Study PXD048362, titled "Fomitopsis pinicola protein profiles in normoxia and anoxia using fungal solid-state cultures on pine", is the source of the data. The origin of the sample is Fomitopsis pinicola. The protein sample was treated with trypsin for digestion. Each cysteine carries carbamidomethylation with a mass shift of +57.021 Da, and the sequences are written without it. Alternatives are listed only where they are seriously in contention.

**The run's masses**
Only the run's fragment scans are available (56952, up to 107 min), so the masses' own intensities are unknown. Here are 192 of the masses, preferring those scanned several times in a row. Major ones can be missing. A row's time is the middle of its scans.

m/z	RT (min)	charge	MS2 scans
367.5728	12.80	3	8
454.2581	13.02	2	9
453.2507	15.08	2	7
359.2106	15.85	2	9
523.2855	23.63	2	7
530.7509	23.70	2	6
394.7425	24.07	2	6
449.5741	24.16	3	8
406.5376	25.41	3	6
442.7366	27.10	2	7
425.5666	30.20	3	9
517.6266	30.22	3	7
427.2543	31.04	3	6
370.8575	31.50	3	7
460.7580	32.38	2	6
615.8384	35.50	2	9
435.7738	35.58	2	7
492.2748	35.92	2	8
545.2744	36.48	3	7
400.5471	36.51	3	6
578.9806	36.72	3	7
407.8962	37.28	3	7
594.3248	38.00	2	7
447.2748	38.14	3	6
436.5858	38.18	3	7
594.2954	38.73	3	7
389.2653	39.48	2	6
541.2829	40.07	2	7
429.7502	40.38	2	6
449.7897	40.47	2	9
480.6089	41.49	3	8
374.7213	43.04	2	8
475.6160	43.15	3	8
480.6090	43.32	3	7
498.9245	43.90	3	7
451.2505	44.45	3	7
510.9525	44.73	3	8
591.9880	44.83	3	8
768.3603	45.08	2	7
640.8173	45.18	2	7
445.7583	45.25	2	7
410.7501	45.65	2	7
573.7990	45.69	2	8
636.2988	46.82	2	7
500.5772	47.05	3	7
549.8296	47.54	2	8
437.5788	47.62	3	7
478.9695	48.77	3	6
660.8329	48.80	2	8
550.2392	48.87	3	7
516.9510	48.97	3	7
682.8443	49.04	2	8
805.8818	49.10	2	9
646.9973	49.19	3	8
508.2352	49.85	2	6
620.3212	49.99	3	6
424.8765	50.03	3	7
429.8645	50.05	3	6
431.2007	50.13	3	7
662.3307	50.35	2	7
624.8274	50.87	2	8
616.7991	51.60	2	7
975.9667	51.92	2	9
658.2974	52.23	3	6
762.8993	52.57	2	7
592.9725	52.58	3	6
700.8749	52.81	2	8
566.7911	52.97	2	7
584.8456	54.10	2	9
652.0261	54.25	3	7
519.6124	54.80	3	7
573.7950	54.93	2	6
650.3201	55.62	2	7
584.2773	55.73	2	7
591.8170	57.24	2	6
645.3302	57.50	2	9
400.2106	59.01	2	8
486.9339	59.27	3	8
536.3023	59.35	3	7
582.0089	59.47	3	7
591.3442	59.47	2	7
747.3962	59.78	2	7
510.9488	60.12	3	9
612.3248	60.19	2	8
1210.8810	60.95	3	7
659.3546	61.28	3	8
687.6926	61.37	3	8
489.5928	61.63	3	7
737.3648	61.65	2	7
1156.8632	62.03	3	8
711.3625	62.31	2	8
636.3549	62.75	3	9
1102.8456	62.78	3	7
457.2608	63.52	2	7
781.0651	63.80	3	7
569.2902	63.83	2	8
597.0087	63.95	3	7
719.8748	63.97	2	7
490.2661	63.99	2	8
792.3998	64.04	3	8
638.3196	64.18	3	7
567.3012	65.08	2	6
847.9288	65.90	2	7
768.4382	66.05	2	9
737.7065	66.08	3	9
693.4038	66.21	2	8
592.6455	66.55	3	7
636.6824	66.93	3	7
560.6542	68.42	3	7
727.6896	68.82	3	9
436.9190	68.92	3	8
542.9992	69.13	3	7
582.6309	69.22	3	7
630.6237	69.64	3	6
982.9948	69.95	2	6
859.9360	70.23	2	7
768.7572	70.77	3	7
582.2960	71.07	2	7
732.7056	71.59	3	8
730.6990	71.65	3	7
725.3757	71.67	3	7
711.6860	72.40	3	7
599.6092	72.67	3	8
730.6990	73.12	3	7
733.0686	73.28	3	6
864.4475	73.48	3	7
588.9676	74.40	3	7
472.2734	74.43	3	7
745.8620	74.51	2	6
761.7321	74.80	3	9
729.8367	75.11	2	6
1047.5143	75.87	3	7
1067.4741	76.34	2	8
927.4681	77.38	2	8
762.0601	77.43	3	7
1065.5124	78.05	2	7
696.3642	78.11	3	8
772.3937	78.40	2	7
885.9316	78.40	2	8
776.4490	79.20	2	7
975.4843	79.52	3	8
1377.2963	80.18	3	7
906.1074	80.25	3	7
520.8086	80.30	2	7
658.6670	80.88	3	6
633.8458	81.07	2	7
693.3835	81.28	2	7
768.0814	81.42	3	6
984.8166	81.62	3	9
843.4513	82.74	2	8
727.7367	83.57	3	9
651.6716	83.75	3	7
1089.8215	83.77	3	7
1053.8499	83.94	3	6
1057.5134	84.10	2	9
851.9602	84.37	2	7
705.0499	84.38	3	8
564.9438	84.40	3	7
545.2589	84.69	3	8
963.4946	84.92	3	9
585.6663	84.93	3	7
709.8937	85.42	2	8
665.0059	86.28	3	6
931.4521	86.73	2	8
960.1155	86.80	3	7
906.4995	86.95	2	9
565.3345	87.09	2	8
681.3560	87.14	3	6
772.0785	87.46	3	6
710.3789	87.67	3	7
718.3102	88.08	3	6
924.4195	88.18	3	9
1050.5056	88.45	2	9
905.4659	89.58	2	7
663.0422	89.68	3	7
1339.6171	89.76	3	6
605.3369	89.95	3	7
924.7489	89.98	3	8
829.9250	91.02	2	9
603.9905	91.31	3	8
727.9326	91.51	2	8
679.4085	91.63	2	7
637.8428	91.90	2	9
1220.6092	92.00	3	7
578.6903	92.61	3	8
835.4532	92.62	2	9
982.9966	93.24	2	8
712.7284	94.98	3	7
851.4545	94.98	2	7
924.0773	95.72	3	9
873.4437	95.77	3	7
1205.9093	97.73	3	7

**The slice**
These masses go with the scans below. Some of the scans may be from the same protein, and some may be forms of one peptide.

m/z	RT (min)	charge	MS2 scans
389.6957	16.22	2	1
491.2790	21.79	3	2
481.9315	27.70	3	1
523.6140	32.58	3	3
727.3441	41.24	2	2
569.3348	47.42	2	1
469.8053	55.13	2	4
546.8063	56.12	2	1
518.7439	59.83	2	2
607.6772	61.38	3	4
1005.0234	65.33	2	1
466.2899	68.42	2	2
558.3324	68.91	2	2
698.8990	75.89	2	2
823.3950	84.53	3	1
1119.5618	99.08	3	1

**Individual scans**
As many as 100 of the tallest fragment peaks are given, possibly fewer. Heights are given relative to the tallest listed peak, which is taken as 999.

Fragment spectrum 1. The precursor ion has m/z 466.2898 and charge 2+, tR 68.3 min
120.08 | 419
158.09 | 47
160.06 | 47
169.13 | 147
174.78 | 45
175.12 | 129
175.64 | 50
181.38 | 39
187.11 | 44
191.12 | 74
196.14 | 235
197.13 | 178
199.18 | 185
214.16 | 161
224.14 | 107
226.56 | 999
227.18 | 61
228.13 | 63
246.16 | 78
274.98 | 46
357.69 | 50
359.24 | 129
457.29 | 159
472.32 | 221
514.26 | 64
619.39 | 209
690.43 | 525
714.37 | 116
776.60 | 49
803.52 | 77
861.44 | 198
Peak assignments:
- y1+, 175.12
- y2+, 246.16
- y3+, 359.24
- y4+, 472.32
- y5+, 619.39
- y6+, 690.43
- y7+, 803.52
- y1-NH3+, 158.09
- b2-H2O+, 224.14
- a2+, 214.16
- parent-H2O++, 457.29
- int LL-CO, 199.18
- int LL, 227.18
- immonium F, 120.08
First choice: QLAFLLAR
How sure: almost certain
Protein: 26S proteasome regulatory subunit RPN1 (FOMPIDRAFT_160092, S8FGC2, Fomitopsis schrenkii)

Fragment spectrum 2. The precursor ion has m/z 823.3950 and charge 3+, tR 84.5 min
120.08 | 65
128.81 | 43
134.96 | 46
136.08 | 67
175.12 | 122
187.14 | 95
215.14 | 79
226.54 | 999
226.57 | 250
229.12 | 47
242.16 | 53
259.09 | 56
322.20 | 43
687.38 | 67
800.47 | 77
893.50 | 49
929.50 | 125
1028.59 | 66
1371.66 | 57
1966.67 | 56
Peak assignments:
- y1+, 175.12
- y6+, 687.38
- y7+, 800.47
- y8+, 929.50
- y9+, 1028.59
- immonium F, 120.08
First choice: AM(+15.99)M(+15.99)PFSIVGSEEEVEIDGQLVR
How sure: about even
Protein: Septin-type G domain-containing protein (FOMPIDRAFT_1021904, S8EGC6, Fomitopsis schrenkii), if the peptide is right

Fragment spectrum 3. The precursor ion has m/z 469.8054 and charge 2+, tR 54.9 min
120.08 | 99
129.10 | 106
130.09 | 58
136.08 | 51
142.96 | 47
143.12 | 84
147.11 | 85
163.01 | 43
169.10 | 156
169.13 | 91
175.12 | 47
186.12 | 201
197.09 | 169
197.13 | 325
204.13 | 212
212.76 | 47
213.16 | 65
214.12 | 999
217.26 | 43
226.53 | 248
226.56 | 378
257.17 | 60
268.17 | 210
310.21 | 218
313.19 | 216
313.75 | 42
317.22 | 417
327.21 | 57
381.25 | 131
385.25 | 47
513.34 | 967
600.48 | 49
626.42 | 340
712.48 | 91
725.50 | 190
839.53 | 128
Peak assignments:
- y1+, 147.11
- y2+, 204.13
- y3+, 317.22
- y5+, 513.34
- y5++, 257.17
- y6+, 626.42
- y7+, 725.50
- y8+, 839.53
- b2+, 214.12
- b3+, 313.19
- y1-H2O+, 129.10
- y1-NH3+, 130.09
- b2-NH3+, 197.09
- a2+, 186.12
- int PV-CO, 169.13
- int PV, 197.13
- int VI, 213.16
- int VIP, 310.21
First choice: VNVIPVIGK
How sure: almost certain
Protein: Septin-type G domain-containing protein (FOMPIDRAFT_1021904, S8EGC6, Fomitopsis schrenkii)

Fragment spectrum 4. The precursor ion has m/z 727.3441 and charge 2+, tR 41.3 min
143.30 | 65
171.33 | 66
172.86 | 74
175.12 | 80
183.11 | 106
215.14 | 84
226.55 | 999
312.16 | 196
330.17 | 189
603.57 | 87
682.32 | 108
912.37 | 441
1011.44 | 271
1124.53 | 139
Peak assignments:
- y1+, 175.12
- y5+, 682.32
- y7+, 912.37
- y8+, 1011.44
- y9+, 1124.53
- b3+, 330.17
- b2-H2O+, 183.11
- b3-H2O+, 312.16
First choice: ISELVDDNTYER
How sure: highly likely
Protein: 26S proteasome regulatory subunit RPN1 (FOMPIDRAFT_160092, S8FGC2, Fomitopsis schrenkii)

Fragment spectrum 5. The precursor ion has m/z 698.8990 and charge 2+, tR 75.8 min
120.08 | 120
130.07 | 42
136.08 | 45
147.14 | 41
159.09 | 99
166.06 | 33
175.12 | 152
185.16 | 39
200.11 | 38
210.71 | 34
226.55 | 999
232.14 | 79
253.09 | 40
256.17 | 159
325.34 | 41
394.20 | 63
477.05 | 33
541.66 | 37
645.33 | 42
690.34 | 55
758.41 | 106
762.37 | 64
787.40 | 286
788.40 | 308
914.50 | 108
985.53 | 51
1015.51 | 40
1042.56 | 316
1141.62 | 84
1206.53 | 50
Peak assignments:
- y1+, 175.12
- y2+, 232.14
- y6+, 645.33
- y7+, 758.41
- y9+, 914.50
- y10+, 985.53
- y11+, 1042.56
- y12+, 1141.62
- b3+, 256.17
First choice: AAIVGAGVLNALDGR
How sure: almost certain
Protein: Lysophospholipase (FOMPIDRAFT_129424, S8FBG6, Fomitopsis schrenkii)

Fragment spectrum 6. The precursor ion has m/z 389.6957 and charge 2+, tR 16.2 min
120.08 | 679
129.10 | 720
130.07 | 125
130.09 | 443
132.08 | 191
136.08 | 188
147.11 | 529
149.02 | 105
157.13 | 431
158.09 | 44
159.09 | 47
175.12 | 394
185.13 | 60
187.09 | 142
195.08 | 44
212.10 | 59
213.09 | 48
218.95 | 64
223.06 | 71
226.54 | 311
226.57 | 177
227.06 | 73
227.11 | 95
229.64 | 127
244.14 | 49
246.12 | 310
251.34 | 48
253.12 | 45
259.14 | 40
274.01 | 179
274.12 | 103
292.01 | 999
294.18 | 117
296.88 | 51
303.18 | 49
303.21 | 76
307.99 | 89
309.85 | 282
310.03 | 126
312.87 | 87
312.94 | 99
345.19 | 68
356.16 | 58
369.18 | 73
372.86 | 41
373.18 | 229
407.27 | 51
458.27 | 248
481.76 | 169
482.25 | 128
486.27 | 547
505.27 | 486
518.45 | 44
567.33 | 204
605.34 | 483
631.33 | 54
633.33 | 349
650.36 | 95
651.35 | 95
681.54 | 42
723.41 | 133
Peak assignments: none
First choice: not identified

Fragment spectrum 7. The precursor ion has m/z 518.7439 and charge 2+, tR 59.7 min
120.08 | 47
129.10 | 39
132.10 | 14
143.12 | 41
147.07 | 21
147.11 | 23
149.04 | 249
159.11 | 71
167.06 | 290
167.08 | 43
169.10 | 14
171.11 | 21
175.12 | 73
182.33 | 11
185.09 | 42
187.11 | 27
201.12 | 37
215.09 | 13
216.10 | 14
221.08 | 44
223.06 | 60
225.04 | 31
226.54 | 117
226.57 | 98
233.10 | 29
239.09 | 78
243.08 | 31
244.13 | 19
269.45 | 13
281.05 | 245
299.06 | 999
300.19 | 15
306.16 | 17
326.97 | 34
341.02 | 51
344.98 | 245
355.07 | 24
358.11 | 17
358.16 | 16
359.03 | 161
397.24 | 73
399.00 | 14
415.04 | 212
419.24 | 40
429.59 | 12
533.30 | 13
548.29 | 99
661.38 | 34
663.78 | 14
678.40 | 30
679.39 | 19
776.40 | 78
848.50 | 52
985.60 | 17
Peak assignments:
- y1+, 175.12
- y2+, 306.16
- y3+, 419.24
- y4+, 548.29
- y5+, 661.38
- y6+, 776.40
- b2-H2O+, 243.08
- b3-H2O+, 358.11
- a2+, 233.10
First choice: EMDIELMR
How sure: highly likely
Protein: Septin-type G domain-containing protein (FOMPIDRAFT_1021904, S8EGC6, Fomitopsis schrenkii)

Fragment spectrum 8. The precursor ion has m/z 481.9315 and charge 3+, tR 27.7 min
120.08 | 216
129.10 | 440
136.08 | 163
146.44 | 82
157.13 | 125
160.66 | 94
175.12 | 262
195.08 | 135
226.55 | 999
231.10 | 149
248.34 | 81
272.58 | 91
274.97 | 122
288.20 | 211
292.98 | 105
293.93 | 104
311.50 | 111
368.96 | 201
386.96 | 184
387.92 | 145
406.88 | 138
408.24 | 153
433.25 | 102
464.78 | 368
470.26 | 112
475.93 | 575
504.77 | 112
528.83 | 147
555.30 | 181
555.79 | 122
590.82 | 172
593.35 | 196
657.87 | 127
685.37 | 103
Peak assignments:
- y1+, 175.12
- y2+, 288.20
- y6++, 408.24
- y7++, 464.78
- y8++, 528.83
- y9++, 593.35
- y10++, 657.87
- a2+, 231.10
- parent-H2O+++, 475.93
First choice: EEEKLREIELR
How sure: almost certain
Protein: Septin-type G domain-containing protein (FOMPIDRAFT_1021904, S8EGC6, Fomitopsis schrenkii)

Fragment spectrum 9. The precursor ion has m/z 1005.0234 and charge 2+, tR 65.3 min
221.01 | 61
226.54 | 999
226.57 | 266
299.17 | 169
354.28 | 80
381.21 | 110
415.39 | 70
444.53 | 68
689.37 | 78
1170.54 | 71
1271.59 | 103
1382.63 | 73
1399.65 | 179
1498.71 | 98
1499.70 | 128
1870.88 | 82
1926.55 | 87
Peak assignments:
- y7+, 689.37
- y11+, 1170.54
- y12+, 1271.59
- y13+, 1399.65
- y14+, 1498.71
- b3+, 299.17
- y13-NH3+, 1382.63
- b4-NH3+, 381.21
- y14+ 13C, 1499.70
First choice: QAVVLVQTCSYAGTGDVLK
How sure: highly likely
Protein: 26S proteasome regulatory subunit RPN1 (FOMPIDRAFT_160092, S8FGC2, Fomitopsis schrenkii)

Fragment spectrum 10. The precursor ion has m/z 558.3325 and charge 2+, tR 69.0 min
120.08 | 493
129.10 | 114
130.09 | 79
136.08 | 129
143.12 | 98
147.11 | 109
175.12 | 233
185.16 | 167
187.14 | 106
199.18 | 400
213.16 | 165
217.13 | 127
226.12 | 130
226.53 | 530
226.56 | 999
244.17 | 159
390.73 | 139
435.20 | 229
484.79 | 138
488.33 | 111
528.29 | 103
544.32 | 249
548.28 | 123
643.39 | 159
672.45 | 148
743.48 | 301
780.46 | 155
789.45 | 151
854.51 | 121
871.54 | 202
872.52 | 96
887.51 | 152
Peak assignments:
- y1+, 175.12
- y4+, 488.33
- y6+, 672.45
- y7+, 743.48
- y8+, 871.54
- y9++, 484.79
- y8-NH3+, 854.51
- a2+, 217.13
- immonium F, 120.08
First choice: FPQALALSIR
How sure: almost certain
Protein: 26S proteasome regulatory subunit RPN1 (FOMPIDRAFT_160092, S8FGC2, Fomitopsis schrenkii)

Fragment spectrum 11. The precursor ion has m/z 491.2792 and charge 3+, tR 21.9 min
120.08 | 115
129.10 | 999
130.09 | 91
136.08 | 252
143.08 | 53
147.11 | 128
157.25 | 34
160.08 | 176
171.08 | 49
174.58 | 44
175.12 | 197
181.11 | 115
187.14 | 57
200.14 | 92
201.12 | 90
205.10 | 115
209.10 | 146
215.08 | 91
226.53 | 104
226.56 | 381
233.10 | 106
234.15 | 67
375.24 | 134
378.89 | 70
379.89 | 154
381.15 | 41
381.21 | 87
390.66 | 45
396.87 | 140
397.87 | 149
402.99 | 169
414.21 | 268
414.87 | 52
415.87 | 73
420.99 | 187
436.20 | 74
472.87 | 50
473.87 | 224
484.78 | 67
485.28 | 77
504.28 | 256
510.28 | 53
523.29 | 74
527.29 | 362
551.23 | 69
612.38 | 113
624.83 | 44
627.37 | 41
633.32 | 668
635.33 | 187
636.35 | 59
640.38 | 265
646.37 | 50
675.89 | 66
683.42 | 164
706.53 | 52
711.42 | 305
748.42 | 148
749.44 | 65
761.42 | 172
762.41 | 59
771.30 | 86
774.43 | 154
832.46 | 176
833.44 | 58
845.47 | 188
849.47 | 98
Peak assignments:
- y1+, 175.12
- y3+, 375.24
- y4+, 504.28
- y5+, 633.32
- y6+, 761.42
- y6++, 381.21
- y7+, 832.46
- b3+, 414.21
- b4+, 527.29
- b5+, 640.38
- b6+, 711.42
- b8++, 484.78
- b4-NH3+, 510.28
- a5+, 612.38
- a6+, 683.42
- parent-H2O+++, 485.28
First choice: RQELLAKEESLR
How sure: almost certain
Protein: Septin-type G domain-containing protein (FOMPIDRAFT_1021904, S8EGC6, Fomitopsis schrenkii)

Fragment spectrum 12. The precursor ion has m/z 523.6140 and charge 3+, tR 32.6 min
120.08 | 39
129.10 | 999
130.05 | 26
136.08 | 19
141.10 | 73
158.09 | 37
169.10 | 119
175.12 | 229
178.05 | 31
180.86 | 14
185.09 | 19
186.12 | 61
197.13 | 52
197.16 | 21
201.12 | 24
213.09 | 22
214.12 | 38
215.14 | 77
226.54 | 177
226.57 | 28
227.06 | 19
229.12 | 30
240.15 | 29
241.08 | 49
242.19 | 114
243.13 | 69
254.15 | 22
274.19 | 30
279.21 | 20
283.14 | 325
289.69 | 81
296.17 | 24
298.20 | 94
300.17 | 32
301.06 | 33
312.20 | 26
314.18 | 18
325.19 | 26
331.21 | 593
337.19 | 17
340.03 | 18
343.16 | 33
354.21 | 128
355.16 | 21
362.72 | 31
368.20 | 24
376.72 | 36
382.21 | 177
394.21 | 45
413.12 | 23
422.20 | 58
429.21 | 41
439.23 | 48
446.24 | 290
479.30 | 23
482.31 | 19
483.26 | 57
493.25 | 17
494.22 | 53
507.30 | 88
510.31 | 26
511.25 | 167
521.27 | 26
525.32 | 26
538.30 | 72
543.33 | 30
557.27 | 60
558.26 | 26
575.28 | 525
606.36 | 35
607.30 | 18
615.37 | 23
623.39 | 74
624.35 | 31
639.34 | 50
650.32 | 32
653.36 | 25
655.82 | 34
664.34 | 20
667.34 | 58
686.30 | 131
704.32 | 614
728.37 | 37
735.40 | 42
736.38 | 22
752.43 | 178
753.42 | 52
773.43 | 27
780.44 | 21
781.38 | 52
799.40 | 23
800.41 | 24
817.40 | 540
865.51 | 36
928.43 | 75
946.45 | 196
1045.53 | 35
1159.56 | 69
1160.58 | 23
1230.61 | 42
Peak assignments:
- y1+, 175.12
- y2+, 274.19
- y3+, 331.21
- y4+, 446.24
- y5+, 575.28
- y6+, 704.32
- y7+, 817.40
- y8+, 946.45
- y9+, 1045.53
- y10+, 1159.56
- y13++, 728.37
- b2+, 242.19
- b6+, 623.39
- b6++, 312.20
- b7+, 752.43
- b7++, 376.72
- b8+, 865.51
- y1-NH3+, 158.09
- y3-NH3+, 314.18
- y4-NH3+, 429.21
- y5-H2O+, 557.27
- y7-H2O+, 799.40
- y8-H2O+, 928.43
- y12-NH3++, 655.82
- b4-NH3++, 197.13
- b5-NH3+, 507.30
- b5-NH3++, 254.15
- b6-NH3+, 606.36
- b7-NH3+, 735.40
- b7-NH3++, 368.20
- int PA-CO, 141.10
- int PA, 169.10
- int NV-CO, 186.12
- int VE-CO, 201.12
- int NV, 214.12
- int EL-CO, 215.14
- int VE, 229.12
- int EL, 243.13
- int PAN, 283.14
- int NVE, 343.16
- int PANV, 382.21
- int PANVE, 511.25
First choice: IKPANVELEEDGVR
How sure: almost certain
Protein: Septin-type G domain-containing protein (FOMPIDRAFT_1021904, S8EGC6, Fomitopsis schrenkii)

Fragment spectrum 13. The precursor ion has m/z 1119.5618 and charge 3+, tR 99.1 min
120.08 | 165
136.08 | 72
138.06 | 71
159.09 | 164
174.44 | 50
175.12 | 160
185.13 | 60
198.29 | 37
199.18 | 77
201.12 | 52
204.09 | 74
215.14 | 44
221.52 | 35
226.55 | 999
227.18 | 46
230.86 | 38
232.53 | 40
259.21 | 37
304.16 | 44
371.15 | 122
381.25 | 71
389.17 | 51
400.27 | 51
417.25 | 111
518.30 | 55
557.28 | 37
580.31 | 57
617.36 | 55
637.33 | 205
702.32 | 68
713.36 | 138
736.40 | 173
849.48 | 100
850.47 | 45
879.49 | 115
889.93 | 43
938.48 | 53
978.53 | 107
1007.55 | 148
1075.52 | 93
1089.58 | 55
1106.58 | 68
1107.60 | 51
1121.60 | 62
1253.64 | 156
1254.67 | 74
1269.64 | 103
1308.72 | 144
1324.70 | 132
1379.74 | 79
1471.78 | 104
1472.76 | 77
Peak assignments:
- y1+, 175.12
- y2+, 304.16
- y3+, 417.25
- y4+, 580.31
- y5+, 637.33
- y6+, 736.40
- y7+, 849.48
- y8+, 978.53
- y9+, 1106.58
- y10+, 1253.64
- y11+, 1324.70
- b2+, 185.13
- b4-H2O+, 381.25
- int DTPG, 371.15
- immonium F, 120.08
- immonium Y, 136.08
First choice: IALTIVDTPGFGDNIDNEFAFQEIVGYLER
How sure: highly likely
Protein: Septin-type G domain-containing protein (FOMPIDRAFT_1021904, S8EGC6, Fomitopsis schrenkii)

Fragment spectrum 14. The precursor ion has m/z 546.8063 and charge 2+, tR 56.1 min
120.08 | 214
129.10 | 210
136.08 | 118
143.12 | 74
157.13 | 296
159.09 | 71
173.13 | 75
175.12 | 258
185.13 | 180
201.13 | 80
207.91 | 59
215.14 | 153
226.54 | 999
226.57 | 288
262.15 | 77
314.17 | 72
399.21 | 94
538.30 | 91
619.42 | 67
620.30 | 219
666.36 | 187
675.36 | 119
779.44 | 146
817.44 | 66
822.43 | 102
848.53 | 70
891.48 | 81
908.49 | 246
Peak assignments:
- y1+, 175.12
- y2+, 262.15
- y4+, 538.30
- y5+, 666.36
- y6+, 779.44
- y7+, 908.49
- b2+, 185.13
- b3+, 314.17
- a2+, 157.13
- immonium Y, 136.08
First choice: AIELQLYSR
How sure: almost certain
Protein: Ras-GAP domain-containing protein (FOMPIDRAFT_67885, S8DPB4, Fomitopsis schrenkii)

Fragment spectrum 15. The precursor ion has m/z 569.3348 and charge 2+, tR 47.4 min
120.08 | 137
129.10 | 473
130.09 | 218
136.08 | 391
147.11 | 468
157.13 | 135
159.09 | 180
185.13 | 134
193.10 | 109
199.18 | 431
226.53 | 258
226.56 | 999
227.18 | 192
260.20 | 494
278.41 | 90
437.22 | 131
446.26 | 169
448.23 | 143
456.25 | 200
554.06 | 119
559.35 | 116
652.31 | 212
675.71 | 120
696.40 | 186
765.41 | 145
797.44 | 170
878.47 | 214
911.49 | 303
Peak assignments:
- y1+, 147.11
- y2+, 260.20
- y4+, 446.26
- y5+, 559.35
- y6+, 696.40
- y7+, 797.44
- y8+, 911.49
- y8++, 456.25
- b2+, 227.18
- b8+, 878.47
- y1-H2O+, 129.10
- y1-NH3+, 130.09
- a2+, 199.18
- int LA-CO, 157.13
- int LA, 185.13
First choice: LLNTHLADLK
How sure: almost certain
Protein: Septin-type G domain-containing protein (FOMPIDRAFT_1021904, S8EGC6, Fomitopsis schrenkii)

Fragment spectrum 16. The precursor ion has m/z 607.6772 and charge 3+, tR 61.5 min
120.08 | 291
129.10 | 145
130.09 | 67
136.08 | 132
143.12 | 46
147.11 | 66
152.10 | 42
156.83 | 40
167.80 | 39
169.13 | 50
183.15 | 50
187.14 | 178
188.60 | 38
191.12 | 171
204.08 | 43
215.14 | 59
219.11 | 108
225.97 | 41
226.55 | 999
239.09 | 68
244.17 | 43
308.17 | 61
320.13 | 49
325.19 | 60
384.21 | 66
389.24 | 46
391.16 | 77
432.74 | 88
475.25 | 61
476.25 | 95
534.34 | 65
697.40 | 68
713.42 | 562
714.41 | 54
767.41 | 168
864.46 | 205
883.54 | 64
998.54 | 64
Peak assignments:
- y7+, 767.41
- y7++, 384.21
- y8+, 864.46
- y8++, 432.74
- b3+, 308.17
- b5+, 534.34
- b6+, 697.40
- immonium F, 120.08
- immonium Y, 136.08
First choice: VHALLYFIPPTGHSLR
How sure: highly likely
Protein: Septin-type G domain-containing protein (FOMPIDRAFT_1021904, S8EGC6, Fomitopsis schrenkii)

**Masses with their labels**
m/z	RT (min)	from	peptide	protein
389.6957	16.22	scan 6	unknown	-
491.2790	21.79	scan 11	RQELLAKEESLR	Septin-type G domain-containing protein (S8EGC6)
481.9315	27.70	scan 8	EEEKLREIELR	Septin-type G domain-containing protein (S8EGC6)
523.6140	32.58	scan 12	IKPANVELEEDGVR	Septin-type G domain-containing protein (S8EGC6)
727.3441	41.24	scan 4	ISELVDDNTYER	26S proteasome regulatory subunit RPN1 (S8FGC2)
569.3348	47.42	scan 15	LLNTHLADLK	Septin-type G domain-containing protein (S8EGC6)
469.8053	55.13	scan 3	VNVIPVIGK	Septin-type G domain-containing protein (S8EGC6)
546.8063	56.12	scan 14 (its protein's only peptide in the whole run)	AIELQLYSR	Ras-GAP domain-containing protein (S8DPB4) (rests on one peptide)
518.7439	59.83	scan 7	EMDIELMR	Septin-type G domain-containing protein (S8EGC6)
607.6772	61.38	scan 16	VHALLYFIPPTGHSLR	Septin-type G domain-containing protein (S8EGC6)
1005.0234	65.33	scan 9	QAVVLVQTCSYAGTGDVLK	26S proteasome regulatory subunit RPN1 (S8FGC2)
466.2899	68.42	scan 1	QLAFLLAR	26S proteasome regulatory subunit RPN1 (S8FGC2)
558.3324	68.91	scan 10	FPQALALSIR	26S proteasome regulatory subunit RPN1 (S8FGC2)
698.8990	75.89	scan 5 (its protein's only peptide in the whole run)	AAIVGAGVLNALDGR	Lysophospholipase (S8FBG6) (rests on one peptide)
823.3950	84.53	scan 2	AM(+15.99)M(+15.99)PFSIVGSEEEVEIDGQLVR (uncertain)	Septin-type G domain-containing protein (S8EGC6), if the peptide is right
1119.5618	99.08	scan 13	IALTIVDTPGFGDNIDNEFAFQEIVGYLER	Septin-type G domain-containing protein (S8EGC6)

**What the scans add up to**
- Scans 1, 4, 9 and 10: 4 peptides of 26S proteasome regulatory subunit RPN1 (FOMPIDRAFT_160092, S8FGC2, Fomitopsis schrenkii). These scans cover residues 245-256, 290-299, 321-328 and 630-648 of its 955 residues.
- Scans 3, 7, 8, 11, 12, 13, 15 and 16: 8 peptides of Septin-type G domain-containing protein (FOMPIDRAFT_1021904, S8EGC6, Fomitopsis schrenkii). These scans cover residues 62-105, 128-151, 157-165, 262-271, 320-330 and 339-350 of its 367 residues. Scan 2 may belong here too.